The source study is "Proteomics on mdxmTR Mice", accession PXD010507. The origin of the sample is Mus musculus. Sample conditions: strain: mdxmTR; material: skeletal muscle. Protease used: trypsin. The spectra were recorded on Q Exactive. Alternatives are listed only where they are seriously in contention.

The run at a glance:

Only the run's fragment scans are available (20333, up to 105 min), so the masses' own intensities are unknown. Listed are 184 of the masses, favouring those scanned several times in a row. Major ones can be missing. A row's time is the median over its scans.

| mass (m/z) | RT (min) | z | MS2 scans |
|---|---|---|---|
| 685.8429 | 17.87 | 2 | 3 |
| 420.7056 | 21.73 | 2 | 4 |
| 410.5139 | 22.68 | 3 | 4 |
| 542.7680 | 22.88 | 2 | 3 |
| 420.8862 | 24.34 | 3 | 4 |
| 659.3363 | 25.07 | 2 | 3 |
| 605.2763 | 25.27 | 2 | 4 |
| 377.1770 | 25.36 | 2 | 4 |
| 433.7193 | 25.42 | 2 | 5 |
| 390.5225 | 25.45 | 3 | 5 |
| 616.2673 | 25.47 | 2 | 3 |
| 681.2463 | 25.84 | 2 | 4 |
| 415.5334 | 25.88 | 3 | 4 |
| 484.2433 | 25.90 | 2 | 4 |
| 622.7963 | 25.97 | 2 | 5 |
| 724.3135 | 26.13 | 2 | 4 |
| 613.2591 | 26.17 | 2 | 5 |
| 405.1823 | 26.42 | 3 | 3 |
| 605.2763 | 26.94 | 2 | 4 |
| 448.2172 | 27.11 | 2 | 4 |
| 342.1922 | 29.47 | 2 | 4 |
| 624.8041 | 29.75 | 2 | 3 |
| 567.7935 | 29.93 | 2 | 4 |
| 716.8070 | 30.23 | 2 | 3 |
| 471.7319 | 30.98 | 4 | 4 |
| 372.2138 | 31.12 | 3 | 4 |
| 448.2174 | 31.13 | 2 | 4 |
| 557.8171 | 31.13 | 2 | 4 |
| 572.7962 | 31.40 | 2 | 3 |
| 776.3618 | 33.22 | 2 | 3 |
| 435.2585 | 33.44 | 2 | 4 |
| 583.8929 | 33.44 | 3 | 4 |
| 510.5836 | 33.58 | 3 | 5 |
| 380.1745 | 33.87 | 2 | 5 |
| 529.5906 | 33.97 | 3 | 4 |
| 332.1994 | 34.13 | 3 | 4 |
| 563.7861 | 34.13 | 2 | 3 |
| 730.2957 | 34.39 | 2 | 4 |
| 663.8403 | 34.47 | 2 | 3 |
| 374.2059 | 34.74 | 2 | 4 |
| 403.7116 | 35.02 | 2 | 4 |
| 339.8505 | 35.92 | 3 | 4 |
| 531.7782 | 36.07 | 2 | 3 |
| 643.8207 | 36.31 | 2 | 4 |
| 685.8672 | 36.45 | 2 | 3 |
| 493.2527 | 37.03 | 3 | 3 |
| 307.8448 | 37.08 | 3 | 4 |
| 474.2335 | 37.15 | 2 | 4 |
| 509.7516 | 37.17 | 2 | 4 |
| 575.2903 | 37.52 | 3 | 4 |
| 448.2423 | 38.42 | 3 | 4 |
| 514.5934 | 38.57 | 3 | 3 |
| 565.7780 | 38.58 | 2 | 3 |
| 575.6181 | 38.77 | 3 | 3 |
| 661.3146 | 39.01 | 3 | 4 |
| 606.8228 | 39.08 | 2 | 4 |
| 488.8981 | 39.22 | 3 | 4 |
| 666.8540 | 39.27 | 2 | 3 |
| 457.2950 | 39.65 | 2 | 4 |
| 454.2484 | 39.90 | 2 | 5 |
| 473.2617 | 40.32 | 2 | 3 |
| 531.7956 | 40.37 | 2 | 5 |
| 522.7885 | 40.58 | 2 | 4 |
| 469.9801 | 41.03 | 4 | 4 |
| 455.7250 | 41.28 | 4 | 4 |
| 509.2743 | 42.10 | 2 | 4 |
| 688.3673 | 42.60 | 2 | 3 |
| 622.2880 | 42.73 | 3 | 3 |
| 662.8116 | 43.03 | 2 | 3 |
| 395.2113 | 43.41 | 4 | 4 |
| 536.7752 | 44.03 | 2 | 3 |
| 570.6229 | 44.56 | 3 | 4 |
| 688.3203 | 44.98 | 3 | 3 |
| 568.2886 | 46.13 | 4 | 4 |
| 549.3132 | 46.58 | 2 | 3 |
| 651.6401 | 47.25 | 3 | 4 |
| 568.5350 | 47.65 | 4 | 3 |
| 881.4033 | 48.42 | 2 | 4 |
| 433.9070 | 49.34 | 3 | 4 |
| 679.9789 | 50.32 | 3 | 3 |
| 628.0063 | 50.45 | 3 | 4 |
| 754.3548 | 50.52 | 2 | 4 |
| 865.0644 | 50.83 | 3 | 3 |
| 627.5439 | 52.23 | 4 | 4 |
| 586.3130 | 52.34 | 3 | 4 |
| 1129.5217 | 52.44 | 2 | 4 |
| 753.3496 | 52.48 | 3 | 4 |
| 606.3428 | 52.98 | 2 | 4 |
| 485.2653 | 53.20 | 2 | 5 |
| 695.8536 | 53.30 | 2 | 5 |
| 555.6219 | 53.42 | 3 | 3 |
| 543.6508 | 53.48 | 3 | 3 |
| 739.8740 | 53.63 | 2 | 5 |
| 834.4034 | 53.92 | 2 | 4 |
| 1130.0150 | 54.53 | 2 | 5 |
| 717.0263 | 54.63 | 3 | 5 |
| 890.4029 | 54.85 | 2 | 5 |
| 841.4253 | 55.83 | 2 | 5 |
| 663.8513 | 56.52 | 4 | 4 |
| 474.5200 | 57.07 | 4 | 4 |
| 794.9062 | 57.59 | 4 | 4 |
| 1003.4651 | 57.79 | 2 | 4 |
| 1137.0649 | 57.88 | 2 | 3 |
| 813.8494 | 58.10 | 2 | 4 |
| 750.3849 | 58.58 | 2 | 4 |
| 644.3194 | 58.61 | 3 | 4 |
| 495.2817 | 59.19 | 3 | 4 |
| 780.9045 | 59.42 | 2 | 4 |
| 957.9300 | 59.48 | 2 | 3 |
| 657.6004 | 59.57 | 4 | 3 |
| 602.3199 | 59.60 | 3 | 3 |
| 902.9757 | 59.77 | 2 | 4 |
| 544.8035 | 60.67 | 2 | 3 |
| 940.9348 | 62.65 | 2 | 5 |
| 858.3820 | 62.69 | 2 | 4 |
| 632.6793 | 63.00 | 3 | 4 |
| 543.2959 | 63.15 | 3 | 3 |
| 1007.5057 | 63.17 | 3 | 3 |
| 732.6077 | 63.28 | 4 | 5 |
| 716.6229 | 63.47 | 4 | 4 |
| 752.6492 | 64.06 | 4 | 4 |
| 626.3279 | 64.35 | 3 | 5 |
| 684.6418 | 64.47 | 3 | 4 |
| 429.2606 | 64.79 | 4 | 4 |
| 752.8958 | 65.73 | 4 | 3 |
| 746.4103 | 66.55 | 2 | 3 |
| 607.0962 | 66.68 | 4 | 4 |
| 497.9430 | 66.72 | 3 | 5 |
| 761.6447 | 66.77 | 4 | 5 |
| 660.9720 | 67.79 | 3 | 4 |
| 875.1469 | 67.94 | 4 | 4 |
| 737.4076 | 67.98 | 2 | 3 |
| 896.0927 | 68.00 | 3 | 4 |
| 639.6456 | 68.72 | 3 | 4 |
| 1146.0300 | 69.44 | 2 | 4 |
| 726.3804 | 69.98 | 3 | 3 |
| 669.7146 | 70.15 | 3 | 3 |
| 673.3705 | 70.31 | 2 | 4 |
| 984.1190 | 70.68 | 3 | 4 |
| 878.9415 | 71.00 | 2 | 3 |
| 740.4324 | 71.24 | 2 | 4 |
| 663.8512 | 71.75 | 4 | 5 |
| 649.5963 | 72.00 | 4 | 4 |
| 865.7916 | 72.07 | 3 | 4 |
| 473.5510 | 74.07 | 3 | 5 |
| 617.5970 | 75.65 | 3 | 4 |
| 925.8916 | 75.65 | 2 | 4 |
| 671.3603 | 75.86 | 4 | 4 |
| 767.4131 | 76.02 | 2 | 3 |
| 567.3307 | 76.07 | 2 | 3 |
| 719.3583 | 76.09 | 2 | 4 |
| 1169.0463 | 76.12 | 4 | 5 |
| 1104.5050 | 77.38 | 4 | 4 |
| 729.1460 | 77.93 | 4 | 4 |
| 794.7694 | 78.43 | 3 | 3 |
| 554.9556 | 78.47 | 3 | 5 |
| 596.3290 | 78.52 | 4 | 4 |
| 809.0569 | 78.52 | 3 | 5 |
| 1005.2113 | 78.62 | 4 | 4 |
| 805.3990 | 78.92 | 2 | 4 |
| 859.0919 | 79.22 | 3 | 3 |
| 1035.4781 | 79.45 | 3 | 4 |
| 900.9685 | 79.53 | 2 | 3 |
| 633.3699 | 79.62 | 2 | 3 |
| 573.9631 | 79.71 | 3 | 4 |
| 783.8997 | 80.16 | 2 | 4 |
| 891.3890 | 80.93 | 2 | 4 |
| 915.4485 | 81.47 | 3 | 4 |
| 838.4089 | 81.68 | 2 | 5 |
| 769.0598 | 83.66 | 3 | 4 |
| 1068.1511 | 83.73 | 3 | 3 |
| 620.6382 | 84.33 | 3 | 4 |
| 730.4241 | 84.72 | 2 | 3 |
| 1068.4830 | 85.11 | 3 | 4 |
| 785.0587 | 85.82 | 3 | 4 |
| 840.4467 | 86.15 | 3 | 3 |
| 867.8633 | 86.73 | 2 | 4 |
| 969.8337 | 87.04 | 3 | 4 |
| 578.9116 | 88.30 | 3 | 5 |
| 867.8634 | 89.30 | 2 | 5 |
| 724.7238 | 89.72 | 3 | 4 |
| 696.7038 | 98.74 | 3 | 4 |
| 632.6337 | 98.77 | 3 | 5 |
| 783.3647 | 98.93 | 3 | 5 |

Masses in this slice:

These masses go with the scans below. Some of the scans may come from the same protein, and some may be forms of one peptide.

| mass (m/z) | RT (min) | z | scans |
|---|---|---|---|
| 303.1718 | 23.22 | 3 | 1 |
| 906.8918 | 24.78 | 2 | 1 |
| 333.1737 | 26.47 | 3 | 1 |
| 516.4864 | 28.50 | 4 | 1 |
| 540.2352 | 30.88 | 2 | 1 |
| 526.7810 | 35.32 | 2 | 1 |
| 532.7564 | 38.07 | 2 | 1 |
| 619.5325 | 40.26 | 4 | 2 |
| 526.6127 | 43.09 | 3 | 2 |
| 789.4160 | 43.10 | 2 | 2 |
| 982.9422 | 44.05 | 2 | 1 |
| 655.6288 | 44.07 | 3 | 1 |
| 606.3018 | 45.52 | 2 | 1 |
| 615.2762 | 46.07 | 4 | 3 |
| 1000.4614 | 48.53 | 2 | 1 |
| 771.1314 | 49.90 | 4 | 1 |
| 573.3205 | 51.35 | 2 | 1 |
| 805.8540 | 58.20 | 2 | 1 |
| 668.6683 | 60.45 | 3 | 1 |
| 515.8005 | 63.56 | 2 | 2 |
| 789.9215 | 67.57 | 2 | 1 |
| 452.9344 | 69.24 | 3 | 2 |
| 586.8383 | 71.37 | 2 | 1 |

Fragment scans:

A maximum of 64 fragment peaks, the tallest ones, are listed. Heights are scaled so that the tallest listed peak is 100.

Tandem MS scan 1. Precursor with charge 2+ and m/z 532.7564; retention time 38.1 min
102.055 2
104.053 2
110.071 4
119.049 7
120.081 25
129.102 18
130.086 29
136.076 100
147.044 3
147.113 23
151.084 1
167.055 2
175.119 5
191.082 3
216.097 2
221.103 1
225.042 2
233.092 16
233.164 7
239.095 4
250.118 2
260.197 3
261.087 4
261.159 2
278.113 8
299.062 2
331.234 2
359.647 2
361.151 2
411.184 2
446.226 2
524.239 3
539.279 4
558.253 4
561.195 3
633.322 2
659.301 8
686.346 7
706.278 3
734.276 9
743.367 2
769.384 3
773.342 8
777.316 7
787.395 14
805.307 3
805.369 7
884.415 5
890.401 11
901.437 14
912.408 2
Ion assignments:
* 120.081 = immonium F
* 129.102 = y1-H2O
* 130.086 = y1-NH3
* 136.076 = immonium Y
* 147.113 = y1
* 216.097 = int(NT)
* 250.118 = a2
* 260.197 = y2
* 261.087 = b2-NH3
* 278.113 = b2
* 331.234 = y3
* 361.151 = b3-H2O
* 524.239 = precursor-NH3^2
* 539.279 = y5
* 686.346 = y6
* 706.278 = a6
* 734.276 = b6
* 769.384 = y7-H2O
* 777.316 = a7
* 787.395 = y7
* 805.307 = b7
* 884.415 = y8-NH3
* 901.437 = y8
Putative IDs:
#1 YNTFGEALK + a sodium ion in place of a proton (+21.982 Da) (site open) (strong)
From: Carbonic anhydrase 3 (Ca3, P16015)

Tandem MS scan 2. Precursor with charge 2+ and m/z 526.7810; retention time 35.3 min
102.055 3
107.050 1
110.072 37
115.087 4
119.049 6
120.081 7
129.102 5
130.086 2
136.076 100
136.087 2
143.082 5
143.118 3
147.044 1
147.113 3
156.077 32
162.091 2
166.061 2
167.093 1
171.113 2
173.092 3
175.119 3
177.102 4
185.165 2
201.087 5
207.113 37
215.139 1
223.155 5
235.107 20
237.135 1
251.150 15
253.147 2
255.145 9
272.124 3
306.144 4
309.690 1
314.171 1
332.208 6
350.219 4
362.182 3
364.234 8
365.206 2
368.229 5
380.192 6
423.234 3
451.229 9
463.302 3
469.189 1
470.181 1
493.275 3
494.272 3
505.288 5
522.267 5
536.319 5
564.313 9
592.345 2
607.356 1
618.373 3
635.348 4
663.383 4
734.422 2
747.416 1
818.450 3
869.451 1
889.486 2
Ion assignments:
* 102.055 = immonium E
* 110.072 = immonium H
* 115.087 = int(AA-CO)
* 136.076 = immonium Y
* 143.082 = int(AA)
* 156.077 = y1
* 173.092 = int(AE-CO)
* 201.087 = int(AE)
* 207.113 = a2
* 223.155 = int(LH-CO)
* 235.107 = b2
* 237.135 = y2-H2O
* 251.150 = int(LH)
* 253.147 = y4^2
* 255.145 = y2
* 272.124 = int(AAE)
* 306.144 = b3
* 309.690 = y5^2
* 314.171 = int(AEL)
* 350.219 = y3-H2O
* 362.182 = int(ELH-H2O)
* 364.234 = int(LHL)
* 365.206 = y6-H2O^2
* 368.229 = y3
* 380.192 = int(ELH)
* 451.229 = int(AELH)
* 463.302 = int(LHLV)
* 493.275 = int(ELHL)
* 505.288 = y4
* 618.373 = y5
* 747.416 = y6
* 818.450 = y7
* 889.486 = y8
Putative IDs:
#1 YAAELHLVH (very strong)
From: Carbonic anhydrase 3 (Ca3, P16015) (or a close relative)

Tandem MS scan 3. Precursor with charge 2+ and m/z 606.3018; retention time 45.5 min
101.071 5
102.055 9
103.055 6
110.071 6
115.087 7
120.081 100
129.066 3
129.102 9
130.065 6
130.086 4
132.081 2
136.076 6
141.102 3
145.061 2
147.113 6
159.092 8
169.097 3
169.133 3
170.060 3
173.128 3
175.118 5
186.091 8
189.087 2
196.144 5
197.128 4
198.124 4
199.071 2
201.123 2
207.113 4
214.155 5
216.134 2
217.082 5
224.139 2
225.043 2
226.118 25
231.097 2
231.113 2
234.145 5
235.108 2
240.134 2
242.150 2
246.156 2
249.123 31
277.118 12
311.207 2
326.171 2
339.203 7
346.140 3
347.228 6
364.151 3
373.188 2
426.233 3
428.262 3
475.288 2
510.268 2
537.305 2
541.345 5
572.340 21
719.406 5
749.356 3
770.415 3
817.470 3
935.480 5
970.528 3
Ion assignments:
* 101.071 = immonium Q
* 102.055 = immonium E
* 120.081 = immonium F
* 129.102 = y1-H2O
* 130.086 = y1-NH3
* 147.113 = y1
* 173.128 = int(IS-CO)
* 189.087 = int(ES-CO)
* 198.124 = int(PQ-CO)
* 199.071 = int(ES-H2O)
* 201.123 = int(IS)
* 214.155 = int(QI-CO)
* 216.134 = y2-H2O
* 217.082 = int(ES)
* 226.118 = int(PQ)
* 234.145 = y2
* 242.150 = int(QI)
* 249.123 = a2
* 277.118 = b2
* 339.203 = int(PQI)
* 346.140 = b3-H2O
* 347.228 = y3
* 364.151 = b3
* 373.188 = int(FPQ)
* 426.233 = int(PQIS)
* 475.288 = y4
* 572.340 = y5
* 719.406 = y6
* 935.480 = y8
Putative IDs:
#1 FESEFPQISK (very strong)
From: Histidine-rich glycoprotein (Hrg, Q9ESB3)

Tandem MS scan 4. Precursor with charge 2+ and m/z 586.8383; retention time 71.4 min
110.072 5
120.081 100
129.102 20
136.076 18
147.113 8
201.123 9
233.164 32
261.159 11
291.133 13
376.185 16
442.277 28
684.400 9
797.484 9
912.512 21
Ion assignments:
* 120.081 = immonium F
* 233.164 = a2
* 261.159 = b2
* 376.185 = b3
* 442.277 = y4
* 684.400 = y6
* 797.484 = y7
* 912.512 = y8
Putative IDs:
#1 FLDLLEPLGR (strong)
From: Spectrin beta chain, erythrocytic (Sptb, P15508)

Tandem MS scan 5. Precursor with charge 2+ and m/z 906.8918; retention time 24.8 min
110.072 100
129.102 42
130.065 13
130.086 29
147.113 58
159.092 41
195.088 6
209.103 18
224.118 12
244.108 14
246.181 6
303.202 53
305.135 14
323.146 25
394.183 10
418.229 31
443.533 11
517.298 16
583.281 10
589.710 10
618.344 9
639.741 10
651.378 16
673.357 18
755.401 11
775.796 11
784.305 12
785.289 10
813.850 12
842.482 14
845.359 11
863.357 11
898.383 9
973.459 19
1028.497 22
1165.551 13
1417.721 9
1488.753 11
Ion assignments:
* 110.072 = immonium H
* 129.102 = y1-H2O
* 130.086 = y1-NH3
* 147.113 = y1
* 159.092 = immonium W
* 195.088 = int(HG)
* 244.108 = b2
* 246.181 = y2
* 303.202 = y3
* 418.229 = y4
* 517.298 = y5
* 583.281 = y11^2
* 618.344 = y6
* 639.741 = b12-H2O^2
* 755.401 = y7
* 784.305 = b15^2
* 785.289 = b7
* 813.850 = y16^2
* 898.383 = precursor-NH3^2
* 1028.497 = y10
* 1165.551 = y11
Putative IDs:
#1 WGSSDDHGSEHTVDGVK (very strong)
From: Carbonic anhydrase 3 (Ca3, P16015)

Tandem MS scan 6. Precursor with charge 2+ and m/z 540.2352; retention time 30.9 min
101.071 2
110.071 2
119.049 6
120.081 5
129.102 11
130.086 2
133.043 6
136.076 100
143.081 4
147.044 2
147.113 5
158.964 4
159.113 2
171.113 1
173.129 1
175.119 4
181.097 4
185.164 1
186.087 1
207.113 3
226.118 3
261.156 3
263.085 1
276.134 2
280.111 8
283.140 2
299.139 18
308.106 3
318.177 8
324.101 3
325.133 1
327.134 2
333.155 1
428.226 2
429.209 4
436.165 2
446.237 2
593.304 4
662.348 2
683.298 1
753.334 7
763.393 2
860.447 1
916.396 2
Ion assignments:
* 101.071 = immonium Q
* 120.081 = immonium F
* 129.102 = y1-H2O
* 130.086 = y1-NH3
* 133.043 = immonium C(cam)
* 136.076 = immonium Y
* 147.113 = y1
* 186.087 = int(QG)
* 261.156 = y2
* 276.134 = int(FQ)
* 280.111 = int(C(+57.02)F-CO)
* 299.139 = a2
* 308.106 = int(C(+57.02)F)
* 318.177 = y3
* 324.101 = int(YC(+57.02))
* 327.134 = b2
* 333.155 = int(FQG)
* 428.226 = y4-H2O
* 429.209 = y4-NH3
* 436.165 = int(C(+57.02)FQ)
* 446.237 = y4
* 593.304 = y5
* 753.334 = y6
* 916.396 = y7
Putative IDs:
#1 YYC(+57.02)FQGNK (very strong)
From: Hemopexin (Hpx, Q91X72)

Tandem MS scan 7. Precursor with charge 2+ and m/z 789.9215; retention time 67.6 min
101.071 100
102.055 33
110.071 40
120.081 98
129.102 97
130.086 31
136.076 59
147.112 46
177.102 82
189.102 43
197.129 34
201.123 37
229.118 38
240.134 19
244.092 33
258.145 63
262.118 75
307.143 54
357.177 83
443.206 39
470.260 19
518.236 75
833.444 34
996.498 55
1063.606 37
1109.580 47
Ion assignments:
* 101.071 = immonium Q
* 102.055 = immonium E
* 129.102 = y1-H2O
* 130.086 = y1-NH3
* 136.076 = immonium Y
* 147.112 = y1
* 201.123 = a2
* 229.118 = b2
* 258.145 = y2-H2O
* 357.177 = b3
* 470.260 = b4
* 833.444 = y7
* 996.498 = y8
* 1109.580 = y9
Putative IDs:
#1 LDQLIYIPLPDEK and a sodium ion in place of a proton (+21.982 Da), position not fixed by the fragments (strong)
From: Transitional endoplasmic reticulum ATPase (Vcp, Q01853)

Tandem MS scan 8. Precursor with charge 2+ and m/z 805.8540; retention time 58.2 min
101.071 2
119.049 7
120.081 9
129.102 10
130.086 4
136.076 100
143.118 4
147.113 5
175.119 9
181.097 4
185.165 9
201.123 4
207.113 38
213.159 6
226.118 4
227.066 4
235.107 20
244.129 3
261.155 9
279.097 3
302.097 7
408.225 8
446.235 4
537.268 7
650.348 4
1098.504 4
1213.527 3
Ion assignments:
* 120.081 = immonium F
* 129.102 = y1-H2O
* 130.086 = y1-NH3
* 136.076 = immonium Y
* 147.113 = y1
* 207.113 = a2
* 235.107 = b2
* 244.129 = y2-NH3
* 261.155 = y2
* 279.097 = int(YD)
* 302.097 = int(DGE)
* 408.225 = y3
* 537.268 = y4
* 650.348 = y5
* 1098.504 = y9
* 1213.527 = y10
Putative IDs:
#1 YAYDGEDFIEFNK (very strong)
From: Zinc-alpha-2-glycoprotein (Azgp1, Q64726)

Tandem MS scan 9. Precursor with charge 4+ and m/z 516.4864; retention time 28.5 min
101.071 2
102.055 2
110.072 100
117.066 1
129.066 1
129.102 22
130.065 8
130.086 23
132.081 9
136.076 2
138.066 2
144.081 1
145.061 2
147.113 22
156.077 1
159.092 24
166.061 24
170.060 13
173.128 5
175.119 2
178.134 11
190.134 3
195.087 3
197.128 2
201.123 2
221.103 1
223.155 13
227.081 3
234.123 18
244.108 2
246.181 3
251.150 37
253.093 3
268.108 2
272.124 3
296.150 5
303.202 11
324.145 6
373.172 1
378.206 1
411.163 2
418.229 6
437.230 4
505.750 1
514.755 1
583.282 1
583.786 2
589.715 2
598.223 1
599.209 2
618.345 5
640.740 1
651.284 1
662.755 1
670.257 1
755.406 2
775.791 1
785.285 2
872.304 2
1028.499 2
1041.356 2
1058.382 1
Relative to scan 5, this peptide measures about 250.15 Da heavier. Recurring here: that scan's y1, y2, y3, y4, y6, y7, y10 and y11^2.
Ion assignments:
* 102.055 = immonium E
* 110.072 = immonium H
* 117.066 = int(GS-CO)
* 129.102 = y1-H2O
* 130.086 = y1-NH3
* 145.061 = int(GS)
* 147.113 = y1
* 159.092 = immonium W
* 173.128 = int(TV-CO)
* 195.087 = int(HG)
* 201.123 = int(TV)
* 223.155 = a2
* 244.108 = int(WG)
* 246.181 = y2
* 251.150 = b2
* 253.093 = int(DH)
* 272.124 = int(VDG)
* 296.150 = int(HW-CO)
* 303.202 = y3
* 324.145 = int(HW)
* 373.172 = int(TVDG)
* 378.206 = y7^2
* 411.163 = int(HGSE)
* 418.229 = y4
* 437.230 = b3
* 505.750 = y10-H2O^2
* 514.755 = y10^2
* 583.282 = y11^2
* 583.786 = y11^2 isotope
* 618.345 = y6
* 755.406 = y7
* 1028.499 = y10
Putative IDs:
#1 LHWGSSDDHGSEHTVDGVK (very strong)
From: Carbonic anhydrase 3 (Ca3, P16015)

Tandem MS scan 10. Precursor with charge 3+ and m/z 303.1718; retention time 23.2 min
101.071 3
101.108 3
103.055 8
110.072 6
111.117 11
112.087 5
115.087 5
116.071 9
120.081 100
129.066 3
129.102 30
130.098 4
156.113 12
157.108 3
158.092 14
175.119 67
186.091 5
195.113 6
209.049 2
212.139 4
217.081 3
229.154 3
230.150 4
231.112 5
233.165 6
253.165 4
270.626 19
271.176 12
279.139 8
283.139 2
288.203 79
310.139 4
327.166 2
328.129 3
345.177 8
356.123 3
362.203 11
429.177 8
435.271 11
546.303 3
Ion assignments:
* 101.071 = immonium Q
* 101.108 = a1
* 112.087 = immonium R-NH3
* 120.081 = immonium F
* 157.108 = y1-H2O
* 158.092 = y1-NH3
* 175.119 = y1
* 212.139 = b2-H2O
* 217.081 = int(TD)
* 230.150 = b2
* 271.176 = y2-NH3
* 288.203 = y2
* 327.166 = b3-H2O
* 345.177 = b3
* 435.271 = y3
* 546.303 = y4-NH3
Putative IDs:
#1 KTDQFLR (very strong)
From: Ubiquinone biosynthesis protein COQ9, mitochondrial (Coq9, Q8K1Z0)

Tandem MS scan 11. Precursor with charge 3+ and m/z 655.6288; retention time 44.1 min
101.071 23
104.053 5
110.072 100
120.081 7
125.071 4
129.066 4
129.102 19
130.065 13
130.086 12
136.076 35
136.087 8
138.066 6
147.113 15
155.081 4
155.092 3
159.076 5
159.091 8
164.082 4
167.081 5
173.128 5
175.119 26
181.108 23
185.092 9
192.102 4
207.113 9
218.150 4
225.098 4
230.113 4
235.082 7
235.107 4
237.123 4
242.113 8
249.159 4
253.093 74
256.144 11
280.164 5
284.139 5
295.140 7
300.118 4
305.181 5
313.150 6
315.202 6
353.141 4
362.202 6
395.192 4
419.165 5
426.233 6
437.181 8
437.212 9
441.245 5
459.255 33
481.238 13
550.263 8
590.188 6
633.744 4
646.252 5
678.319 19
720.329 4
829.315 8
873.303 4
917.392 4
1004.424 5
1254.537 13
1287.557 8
Ion assignments:
* 101.071 = immonium Q
* 110.072 = immonium H
* 129.102 = y1-H2O
* 130.086 = y1-NH3
* 136.076 = immonium Y
* 147.113 = y1
* 155.081 = int(PG)
* 159.076 = int(SA)
* 159.091 = immonium W
* 167.081 = int(PS-H2O)
* 185.092 = int(PS)
* 218.150 = y2
* 225.098 = a2
* 235.082 = b2-H2O
* 242.113 = int(PGS)
* 253.093 = b2
* 256.144 = int(PW-CO)
* 284.139 = int(PW)
* 300.118 = int(DPS)
* 305.181 = y3
* 313.150 = int(PGSA)
* 362.202 = y4
* 419.165 = b4-H2O
* 426.233 = int(PSLQ)
* 437.181 = b4
* 441.245 = y5-H2O
* 459.255 = y5
* 550.263 = b5
* 678.319 = b6
* 917.392 = y9
* 1004.424 = y10
* 1287.557 = y12
Putative IDs:
#1 HDPSLQPWSASYDPGSAK with a sodium ion in place of a proton (+21.982 Da); the site is not settled (strong)
From: Carbonic anhydrase 3 (Ca3, P16015)

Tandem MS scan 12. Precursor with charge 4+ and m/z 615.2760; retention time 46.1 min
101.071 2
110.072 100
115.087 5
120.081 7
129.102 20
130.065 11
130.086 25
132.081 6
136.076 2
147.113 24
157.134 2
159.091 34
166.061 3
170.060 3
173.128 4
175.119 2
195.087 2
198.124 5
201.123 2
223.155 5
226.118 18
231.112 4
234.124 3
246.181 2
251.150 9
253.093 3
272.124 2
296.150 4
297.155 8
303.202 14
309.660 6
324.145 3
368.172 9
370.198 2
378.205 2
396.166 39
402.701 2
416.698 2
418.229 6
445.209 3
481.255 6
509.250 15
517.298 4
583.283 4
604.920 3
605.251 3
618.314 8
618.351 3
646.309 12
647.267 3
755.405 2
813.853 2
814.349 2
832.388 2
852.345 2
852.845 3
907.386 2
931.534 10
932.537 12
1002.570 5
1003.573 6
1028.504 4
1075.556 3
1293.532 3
Against scan 9, this peptide measures about 395.16 Da heavier. Recurring here: scan 9's y2, y3, y4, y6, y7, y7^2, y10 and y11^2. Moved by the same mass: scan 9's b2 to 646.309 (b5 here), b3 to 832.388 (b6 here).
Ion assignments:
* 101.071 = immonium Q
* 110.072 = immonium H
* 120.081 = immonium F
* 129.102 = y1-H2O
* 130.086 = y1-NH3
* 147.113 = y1
* 159.091 = immonium W
* 173.128 = int(TV-CO)
* 195.087 = int(HG)
* 201.123 = int(TV)
* 223.155 = int(HL-CO)
* 231.112 = a2
* 246.181 = y2
* 251.150 = int(HL)
* 253.093 = int(DH)
* 272.124 = int(VDG)
* 296.150 = int(HW-CO)
* 303.202 = y3
* 324.145 = int(HW)
* 368.172 = a3
* 378.205 = y7^2
* 396.166 = b3
* 416.698 = b6^2
* 418.229 = y4
* 445.209 = b7^2
* 481.255 = a4
* 509.250 = b4
* 517.298 = y5
* 583.283 = y11^2
* 618.314 = a5
* 618.351 = y6
* 646.309 = b5
* 647.267 = b11^2
* 755.405 = y7
* 813.853 = y16^2
* 814.349 = y16^2 isotope
* 832.388 = b6
* 852.345 = b15^2
* 852.845 = b15^2 isotope
* 1028.504 = y10
* 1293.532 = b11
Putative IDs:
#1 (-17.03)-QFHLHWGSSDDHGSEHTVDGVK (very strong)
From: Carbonic anhydrase 3 (Ca3, P16015)

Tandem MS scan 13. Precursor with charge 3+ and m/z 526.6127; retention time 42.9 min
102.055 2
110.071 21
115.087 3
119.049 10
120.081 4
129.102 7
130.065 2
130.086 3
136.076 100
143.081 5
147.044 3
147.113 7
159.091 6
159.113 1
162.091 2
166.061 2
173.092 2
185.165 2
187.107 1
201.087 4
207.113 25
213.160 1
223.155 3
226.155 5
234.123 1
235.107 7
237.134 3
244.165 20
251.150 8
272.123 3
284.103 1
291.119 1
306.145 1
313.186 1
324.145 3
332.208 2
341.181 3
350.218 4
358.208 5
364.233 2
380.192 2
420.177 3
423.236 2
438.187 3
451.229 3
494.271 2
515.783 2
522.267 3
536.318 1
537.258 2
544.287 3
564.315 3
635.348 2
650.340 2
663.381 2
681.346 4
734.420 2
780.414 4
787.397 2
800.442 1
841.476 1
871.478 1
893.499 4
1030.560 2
Relative to scan 2, the neutral mass is about 525.27 Da heavier. Recurring here: that scan's b2 and b3. Moved by the same mass, divided by the ion's charge: scan 2's y1 to 681.346 (y5 here), y2 to 780.414 (y6 here), y3 to 893.499 (y7 here), y4 to 1030.560 (y8 here), y4^2 to 515.783 (y8^2 here).
Ion assignments:
* 102.055 = immonium E
* 110.071 = immonium H
* 115.087 = int(AA-CO)
* 129.102 = y1-H2O
* 130.086 = y1-NH3
* 136.076 = immonium Y
* 143.081 = int(AA)
* 147.113 = y1
* 159.091 = immonium W
* 173.092 = int(AE-CO)
* 185.165 = int(LV-CO)
* 201.087 = int(AE)
* 207.113 = a2
* 213.160 = int(LV)
* 223.155 = int(LH-CO)
* 226.155 = y2-H2O
* 235.107 = b2
* 237.134 = int(VH)
* 244.165 = y2
* 251.150 = int(LH)
* 272.123 = int(AAE)
* 306.145 = b3
* 324.145 = int(HW)
* 350.218 = int(HLV)
* 358.208 = y3
* 364.233 = int(LHL)
* 380.192 = int(ELH)
* 438.187 = int(HWN)
* 451.229 = int(AELH)
* 515.783 = y8^2
* 537.258 = int(VHWN)
* 544.287 = y4
* 681.346 = y5
* 780.414 = y6
* 893.499 = y7
* 1030.560 = y8
Putative IDs:
#1 YAAELHLVHWNPK (very strong)
From: Carbonic anhydrase 3 (Ca3, P16015)

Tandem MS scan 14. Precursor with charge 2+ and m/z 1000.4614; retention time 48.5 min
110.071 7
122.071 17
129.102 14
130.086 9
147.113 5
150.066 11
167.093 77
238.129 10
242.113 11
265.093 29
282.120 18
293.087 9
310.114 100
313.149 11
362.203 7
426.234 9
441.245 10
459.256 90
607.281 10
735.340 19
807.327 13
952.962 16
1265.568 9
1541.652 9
Ion assignments:
* 110.071 = immonium H
* 129.102 = y1-H2O
* 130.086 = y1-NH3
* 147.113 = y1
* 167.093 = a1
* 242.113 = int(PGS)
* 282.120 = a2
* 310.114 = b2
* 313.149 = int(PGSA)
* 362.203 = y4
* 426.234 = int(PSLQ)
* 441.245 = y5-H2O
* 459.256 = y5
* 607.281 = b5
* 735.340 = b6
* 1265.568 = y12
* 1541.652 = b13
Putative IDs:
#1 H(+57.02)DPSLQPWSASYDPGSAK (very weak)
#2 (+57.02)-HDPSLQPWSASYDPGSAK (very weak)
From: Carbonic anhydrase 3 (Ca3, P16015), if the peptide is right

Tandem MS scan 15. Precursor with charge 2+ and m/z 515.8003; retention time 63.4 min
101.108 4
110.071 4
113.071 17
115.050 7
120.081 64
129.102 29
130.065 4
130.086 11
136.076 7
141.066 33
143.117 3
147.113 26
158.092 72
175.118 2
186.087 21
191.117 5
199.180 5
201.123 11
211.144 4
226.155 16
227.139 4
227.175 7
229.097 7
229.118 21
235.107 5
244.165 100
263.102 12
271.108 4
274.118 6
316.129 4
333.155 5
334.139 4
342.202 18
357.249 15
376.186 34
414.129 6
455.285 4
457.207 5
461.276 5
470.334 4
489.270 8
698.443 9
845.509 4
Ion assignments:
* 101.108 = immonium K
* 120.081 = immonium F
* 129.102 = y1-H2O
* 130.086 = y1-NH3
* 147.113 = y1
* 158.092 = a2
* 186.087 = b2
* 199.180 = int(LL-CO)
* 201.123 = int(DL-CO)
* 211.144 = int(LP)
* 226.155 = y2-H2O
* 227.139 = y2-NH3
* 227.175 = int(LL)
* 229.118 = int(DL)
* 235.107 = int(FD-CO)
* 244.165 = y2
* 263.102 = int(FD)
* 316.129 = b3-NH3
* 333.155 = b3
* 334.139 = int(AFD)
* 342.202 = int(DLL)
* 357.249 = y3
* 376.186 = int(FDL)
* 455.285 = int(DLLL)
* 470.334 = y4
* 489.270 = int(FDLL)
* 698.443 = y6
* 845.509 = y7
Putative IDs:
#1 NAFDLLLPK (very strong)
From: Adenylosuccinate lyase (Adsl, P54822)

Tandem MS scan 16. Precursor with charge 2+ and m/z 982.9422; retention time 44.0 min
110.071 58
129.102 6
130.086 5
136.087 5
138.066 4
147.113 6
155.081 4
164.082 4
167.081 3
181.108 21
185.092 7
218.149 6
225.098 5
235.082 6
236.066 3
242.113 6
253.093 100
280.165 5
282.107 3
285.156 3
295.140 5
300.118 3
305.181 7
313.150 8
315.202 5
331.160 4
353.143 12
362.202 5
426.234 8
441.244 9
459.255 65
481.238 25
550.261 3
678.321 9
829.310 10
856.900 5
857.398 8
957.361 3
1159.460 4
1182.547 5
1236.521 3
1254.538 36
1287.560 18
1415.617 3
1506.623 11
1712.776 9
Ion assignments:
* 110.071 = immonium H
* 129.102 = y1-H2O
* 130.086 = y1-NH3
* 147.113 = y1
* 155.081 = int(PG)
* 167.081 = int(PS-H2O)
* 185.092 = int(PS)
* 218.149 = y2
* 225.098 = a2
* 235.082 = b2-H2O
* 242.113 = int(PGS)
* 253.093 = b2
* 282.107 = int(DPS-H2O)
* 300.118 = int(DPS)
* 305.181 = y3
* 313.150 = int(PGSA)
* 362.202 = y4
* 426.234 = int(PSLQ)
* 441.244 = y5-H2O
* 459.255 = y5
* 550.261 = b5
* 678.321 = b6
* 856.900 = y16^2
* 857.398 = y16^2 isotope
* 1287.560 = y12
* 1415.617 = y13
* 1506.623 = b13
* 1712.776 = y16
Putative IDs:
#1 HDPSLQPWSASYDPGSAK with a sodium ion in place of a proton (+21.982 Da) (unlocalised) (weak)
From: Carbonic anhydrase 3 (Ca3, P16015), if the peptide is right

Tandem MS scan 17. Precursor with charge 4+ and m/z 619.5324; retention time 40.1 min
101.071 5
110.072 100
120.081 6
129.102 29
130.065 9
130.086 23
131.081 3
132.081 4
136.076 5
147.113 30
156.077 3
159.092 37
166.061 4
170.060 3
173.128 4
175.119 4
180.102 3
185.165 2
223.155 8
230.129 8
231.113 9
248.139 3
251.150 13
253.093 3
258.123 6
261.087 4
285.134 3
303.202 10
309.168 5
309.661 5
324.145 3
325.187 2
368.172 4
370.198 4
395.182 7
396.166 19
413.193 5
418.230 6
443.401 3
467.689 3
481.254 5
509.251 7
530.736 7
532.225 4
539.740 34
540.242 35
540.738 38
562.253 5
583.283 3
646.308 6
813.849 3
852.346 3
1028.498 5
Against scan 12, the neutral mass is about 17.03 Da heavier. The peaks in common include scan 12's y1, y3, y4, y10, y11^2 and y16^2. Shifted by that mass: scan 12's b3 to 413.193.
Ion assignments:
* 101.071 = a1
* 110.072 = immonium H
* 120.081 = immonium F
* 129.102 = y1-H2O
* 130.086 = y1-NH3
* 147.113 = y1
* 159.092 = immonium W
* 223.155 = int(HL-CO)
* 248.139 = a2
* 251.150 = int(HL)
* 253.093 = int(DH)
* 258.123 = b2-H2O
* 285.134 = int(FH)
* 303.202 = y3
* 324.145 = int(HW)
* 395.182 = b3-H2O
* 396.166 = b3-NH3
* 413.193 = b3
* 418.230 = y4
* 509.251 = b4-NH3
* 583.283 = y11^2
* 646.308 = b5-NH3
* 813.849 = y16^2
* 852.346 = b15-NH3^2
* 1028.498 = y10
Putative IDs:
#1 QFHLHWGSSDDHGSEHTVDGVK (strong)
From: Carbonic anhydrase 3 (Ca3, P16015)

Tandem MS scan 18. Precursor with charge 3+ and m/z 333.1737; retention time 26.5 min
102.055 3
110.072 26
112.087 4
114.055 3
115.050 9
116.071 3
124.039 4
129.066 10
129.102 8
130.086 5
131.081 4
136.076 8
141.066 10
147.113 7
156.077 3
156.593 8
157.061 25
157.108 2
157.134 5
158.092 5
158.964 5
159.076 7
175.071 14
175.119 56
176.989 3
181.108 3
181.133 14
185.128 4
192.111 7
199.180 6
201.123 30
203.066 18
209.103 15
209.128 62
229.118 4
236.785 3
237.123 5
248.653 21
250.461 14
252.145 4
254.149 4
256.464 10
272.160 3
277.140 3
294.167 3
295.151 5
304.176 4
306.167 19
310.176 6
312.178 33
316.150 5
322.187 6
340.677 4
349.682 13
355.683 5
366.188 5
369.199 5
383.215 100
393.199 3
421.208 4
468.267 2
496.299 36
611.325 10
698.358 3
Ion assignments:
* 102.055 = immonium E
* 110.072 = immonium H
* 112.087 = immonium R-NH3
* 156.593 = y2^2
* 157.108 = y1-H2O
* 158.092 = y1-NH3
* 175.119 = y1
* 192.111 = y3^2
* 294.167 = y2-H2O
* 295.151 = y2-NH3
* 306.167 = y5^2
* 312.178 = y2
* 366.188 = y3-NH3
* 383.215 = y3
* 611.325 = y5
Putative IDs:
#1 KEEIDAHR (weak)
#2 KEEDIAHR (very weak)
From: Spectrin beta chain, erythrocytic (Sptb, P15508), if the peptide is right

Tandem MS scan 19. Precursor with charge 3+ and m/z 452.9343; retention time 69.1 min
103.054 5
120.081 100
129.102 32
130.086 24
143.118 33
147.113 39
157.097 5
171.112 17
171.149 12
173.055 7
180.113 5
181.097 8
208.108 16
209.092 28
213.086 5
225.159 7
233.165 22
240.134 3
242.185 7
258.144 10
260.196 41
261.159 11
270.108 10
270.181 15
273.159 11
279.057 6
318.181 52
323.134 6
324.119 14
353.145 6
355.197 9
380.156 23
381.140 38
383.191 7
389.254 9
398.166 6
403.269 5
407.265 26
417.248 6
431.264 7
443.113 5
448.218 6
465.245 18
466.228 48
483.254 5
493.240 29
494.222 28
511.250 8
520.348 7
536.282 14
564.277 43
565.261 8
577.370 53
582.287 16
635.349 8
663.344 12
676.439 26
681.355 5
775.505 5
Ion assignments:
* 120.081 = immonium F
* 129.102 = y1-H2O
* 130.086 = y1-NH3
* 143.118 = int(GI-CO)
* 147.113 = y1
* 157.097 = int(VG)
* 171.112 = int(GI)
* 173.055 = int(DG)
* 208.108 = b2-H2O
* 209.092 = b2-NH3
* 213.086 = int(PD)
* 233.165 = int(IF-CO)
* 242.185 = y2-H2O
* 260.196 = y2
* 261.159 = int(IF)
* 270.108 = int(PDG)
* 270.181 = int(AVV)
* 318.181 = int(GIF)
* 323.134 = b3-H2O
* 324.119 = b3-NH3
* 380.156 = b4-H2O
* 381.140 = b4-NH3
* 383.191 = int(PDGI)
* 389.254 = y3-H2O
* 398.166 = b4
* 407.265 = y3
* 417.248 = int(VGIF)
* 431.264 = int(GIFL)
* 483.254 = a5
* 493.240 = b5-H2O
* 494.222 = b5-NH3
* 511.250 = b5
* 520.348 = y4
* 564.277 = b6-H2O
* 565.261 = b6-NH3
* 577.370 = y5
* 582.287 = b6
* 663.344 = b7-H2O
* 676.439 = y6
* 681.355 = b7
* 775.505 = y7
Putative IDs:
#1 QPDGIAVVGIFLK (very strong)
From: Carbonic anhydrase 3 (Ca3, P16015)

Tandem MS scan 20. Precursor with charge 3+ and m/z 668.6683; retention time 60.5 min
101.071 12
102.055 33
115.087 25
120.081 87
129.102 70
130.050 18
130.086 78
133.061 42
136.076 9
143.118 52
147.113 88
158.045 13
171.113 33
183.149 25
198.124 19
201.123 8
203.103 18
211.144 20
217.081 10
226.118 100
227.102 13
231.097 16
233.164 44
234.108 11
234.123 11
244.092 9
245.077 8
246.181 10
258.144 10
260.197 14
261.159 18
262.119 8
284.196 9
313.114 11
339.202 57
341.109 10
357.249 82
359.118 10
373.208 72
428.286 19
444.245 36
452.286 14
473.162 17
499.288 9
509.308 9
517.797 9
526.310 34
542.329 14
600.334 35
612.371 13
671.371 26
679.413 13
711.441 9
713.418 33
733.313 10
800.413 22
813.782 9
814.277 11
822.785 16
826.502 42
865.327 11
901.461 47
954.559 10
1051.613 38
Ion assignments: none
Putative IDs: unidentified

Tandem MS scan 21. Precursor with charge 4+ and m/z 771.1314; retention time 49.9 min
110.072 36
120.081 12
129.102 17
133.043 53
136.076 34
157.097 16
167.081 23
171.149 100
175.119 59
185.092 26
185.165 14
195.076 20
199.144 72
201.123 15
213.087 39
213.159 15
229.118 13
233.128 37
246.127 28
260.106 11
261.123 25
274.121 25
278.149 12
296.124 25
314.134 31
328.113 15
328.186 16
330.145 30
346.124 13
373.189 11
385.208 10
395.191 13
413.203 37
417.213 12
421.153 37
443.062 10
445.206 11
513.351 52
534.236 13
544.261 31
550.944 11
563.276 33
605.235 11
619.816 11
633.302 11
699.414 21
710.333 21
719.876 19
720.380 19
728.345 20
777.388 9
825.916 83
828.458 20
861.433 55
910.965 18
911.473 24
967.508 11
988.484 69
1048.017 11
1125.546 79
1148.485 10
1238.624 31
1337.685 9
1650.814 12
Ion assignments:
* 110.072 = immonium H
* 133.043 = immonium C(cam)
* 136.076 = immonium Y
* 157.097 = int(PS-CO)
* 167.081 = int(PS-H2O)
* 171.149 = a2
* 175.119 = y1
* 185.092 = int(PS)
* 185.165 = int(IV-CO)
* 199.144 = b2
* 201.123 = int(TV)
* 213.087 = int(DP)
* 213.159 = int(IV)
* 229.118 = int(VE)
* 233.128 = int(PY-CO)
* 246.127 = int(C(+57.02)I-CO)
* 261.123 = int(PY)
* 274.121 = int(C(+57.02)I)
* 296.124 = int(TDP-H2O)
* 314.134 = int(TDP)
* 328.113 = int(ETD-H2O)
* 328.186 = b3
* 346.124 = int(ETD)
* 373.189 = int(C(+57.02)IV)
* 413.203 = int(PDTV)
* 421.153 = int(PYC(+57.02))
* 445.206 = int(PSPY)
* 513.351 = y4
* 534.236 = int(PYC(+57.02)I)
* 544.261 = b5
* 550.944 = y14^3
* 563.276 = y9^2
* 605.235 = int(PSPYC(+57.02))
* 619.816 = y10^2
* 633.302 = int(PYC(+57.02)IV)
* 699.414 = y6
* 710.333 = b7-H2O
* 719.876 = y12^2
* 720.380 = y12^2 isotope
* 728.345 = b7
* 777.388 = y13^2
* 825.916 = y14^2
* 828.458 = y7
* 861.433 = y15^2
* 910.965 = y16^2
* 911.473 = y16^2 isotope
* 967.508 = y17^2
* 988.484 = y8
* 1125.546 = y9
* 1148.485 = b10
* 1238.624 = y10
* 1337.685 = y11
* 1650.814 = y14
Putative IDs:
#1 VVETDPSPYC(+57.02)IVAPDTVIHC(+57.02)EGEPIKR (very strong)
From: Transitional endoplasmic reticulum ATPase (Vcp, Q01853)

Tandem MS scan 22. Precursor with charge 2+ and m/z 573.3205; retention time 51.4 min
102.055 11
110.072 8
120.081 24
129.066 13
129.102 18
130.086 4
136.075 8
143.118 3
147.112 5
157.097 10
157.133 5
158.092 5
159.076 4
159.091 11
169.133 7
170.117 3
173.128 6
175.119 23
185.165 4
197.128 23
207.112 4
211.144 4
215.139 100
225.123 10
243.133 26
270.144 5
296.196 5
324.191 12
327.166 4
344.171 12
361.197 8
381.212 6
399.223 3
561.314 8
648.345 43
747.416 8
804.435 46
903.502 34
Ion assignments:
* 102.055 = a1
* 129.102 = int(VG-CO)
* 157.097 = int(VG)
* 158.092 = y1-NH3
* 159.091 = immonium W
* 175.119 = y1
* 215.139 = a2
* 225.123 = b2-H2O
* 243.133 = b2
* 324.191 = b3-H2O
* 344.171 = y2-NH3
* 361.197 = y2
* 381.212 = b4-H2O
* 399.223 = b4
* 561.314 = y4
* 648.345 = y5
* 747.416 = y6
* 804.435 = y7
* 903.502 = y8
Putative IDs:
#1 EIVGVSTVWR (very strong)
From: Acyl-coenzyme A thioesterase 9, mitochondrial (Acot9, Q9R0X4)

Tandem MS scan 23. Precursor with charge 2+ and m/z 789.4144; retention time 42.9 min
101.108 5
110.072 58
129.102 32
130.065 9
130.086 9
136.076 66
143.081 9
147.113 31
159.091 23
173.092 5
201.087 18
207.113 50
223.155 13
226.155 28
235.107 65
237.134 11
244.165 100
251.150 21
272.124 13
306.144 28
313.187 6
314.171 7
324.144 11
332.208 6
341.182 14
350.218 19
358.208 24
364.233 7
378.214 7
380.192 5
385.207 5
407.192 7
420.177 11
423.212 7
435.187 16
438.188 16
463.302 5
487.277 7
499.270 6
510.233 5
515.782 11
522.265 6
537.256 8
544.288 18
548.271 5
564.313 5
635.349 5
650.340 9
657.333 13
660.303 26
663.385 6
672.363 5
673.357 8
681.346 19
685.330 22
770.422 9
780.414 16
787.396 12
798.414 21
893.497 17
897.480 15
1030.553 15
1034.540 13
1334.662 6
Same neutral mass as scan 13, in a different charge state and at about the same time. Recurring here: that scan's y2, y3, y4, y5, y6, y7, y8 and y8^2.
Ion assignments:
* 101.108 = immonium K
* 110.072 = immonium H
* 129.102 = y1-H2O
* 130.086 = y1-NH3
* 136.076 = immonium Y
* 143.081 = int(AA)
* 147.113 = y1
* 159.091 = immonium W
* 173.092 = int(AE-CO)
* 201.087 = int(AE)
* 207.113 = a2
* 223.155 = int(LH-CO)
* 226.155 = y2-H2O
* 235.107 = b2
* 237.134 = int(VH)
* 244.165 = y2
* 251.150 = int(LH)
* 272.124 = int(AAE)
* 306.144 = b3
* 314.171 = int(AEL)
* 324.144 = int(HW)
* 341.182 = y3-NH3
* 350.218 = int(HLV)
* 358.208 = y3
* 364.233 = int(LHL)
* 380.192 = int(ELH)
* 385.207 = int(AAEL)
* 407.192 = a4
* 423.212 = int(VHW)
* 435.187 = b4
* 438.188 = int(HWN)
* 463.302 = int(LHLV)
* 487.277 = int(HLVH)
* 515.782 = y8^2
* 537.256 = int(VHWN)
* 544.288 = y4
* 548.271 = b5
* 657.333 = a6
* 672.363 = y11^2
* 681.346 = y5
* 685.330 = b6
* 770.422 = a7
* 780.414 = y6
* 798.414 = b7
* 893.497 = y7
* 897.480 = b8
* 1030.553 = y8
* 1034.540 = b9
* 1334.662 = b11
Putative IDs:
#1 YAAELHLVHWNPK (very strong)
From: Carbonic anhydrase 3 (Ca3, P16015)

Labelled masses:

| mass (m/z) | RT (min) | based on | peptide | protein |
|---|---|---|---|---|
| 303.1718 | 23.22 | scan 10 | KTDQFLR | Coq9 |
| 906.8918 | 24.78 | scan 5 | WGSSDDHGSEHTVDGVK | Ca3 |
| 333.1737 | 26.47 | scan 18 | KEEIDAHR (uncertain) | Sptb, if the peptide is right |
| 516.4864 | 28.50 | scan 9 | LHWGSSDDHGSEHTVDGVK | Ca3 |
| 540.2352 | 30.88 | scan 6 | YYC(+57.02)FQGNK | Hpx |
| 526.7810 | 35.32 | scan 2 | YAAELHLVH | Ca3 (or a close relative) |
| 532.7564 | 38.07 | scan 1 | YNTFGEALK plus a sodium ion in place of a proton (+21.982 Da), site not determined | Ca3 |
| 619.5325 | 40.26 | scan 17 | QFHLHWGSSDDHGSEHTVDGVK | Ca3 |
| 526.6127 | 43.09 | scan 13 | YAAELHLVHWNPK | Ca3 |
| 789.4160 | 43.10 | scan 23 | YAAELHLVHWNPK | Ca3 |
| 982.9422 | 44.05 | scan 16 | HDPSLQPWSASYDPGSAK with a sodium ion in place of a proton (+21.982 Da); the site is not settled (only a guess) | Ca3, if the peptide is right |
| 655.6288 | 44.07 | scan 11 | HDPSLQPWSASYDPGSAK and a sodium ion in place of a proton (+21.982 Da), position not fixed by the fragments | Ca3 |
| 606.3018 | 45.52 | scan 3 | FESEFPQISK | Hrg |
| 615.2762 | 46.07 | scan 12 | (-17.03)-QFHLHWGSSDDHGSEHTVDGVK | Ca3 |
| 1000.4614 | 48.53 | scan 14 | H(+57.02)DPSLQPWSASYDPGSAK (only a guess) | Ca3, if the peptide is right |
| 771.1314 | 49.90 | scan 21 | VVETDPSPYC(+57.02)IVAPDTVIHC(+57.02)EGEPIKR | Vcp |
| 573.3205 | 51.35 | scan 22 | EIVGVSTVWR | Acot9 |
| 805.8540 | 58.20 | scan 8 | YAYDGEDFIEFNK | Azgp1 |
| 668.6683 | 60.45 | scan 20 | not assigned | - |
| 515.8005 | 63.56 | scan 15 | NAFDLLLPK | Adsl |
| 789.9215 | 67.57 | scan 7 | LDQLIYIPLPDEK, carrying a sodium ion in place of a proton (+21.982 Da) at an undetermined site | Vcp |
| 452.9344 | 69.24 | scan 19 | QPDGIAVVGIFLK | Ca3 |
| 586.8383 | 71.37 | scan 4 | FLDLLEPLGR | Sptb |

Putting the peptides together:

- Scans 1, 2, 5, 9, 11, 12, 13, 17, 19 and 23: 8 peptides of Carbonic anhydrase 3 (Ca3, P16015). These scans cover residues 40-57 and 92-148 of its 260 residues. 1 of the peptides could also come from a close relative. Scans 14 and 16 may belong here too.
- Scans 7 and 21: 2 peptides of Transitional endoplasmic reticulum ATPase (Vcp, Q01853). These scans cover residues 165-191 and 639-651 of its 806 residues.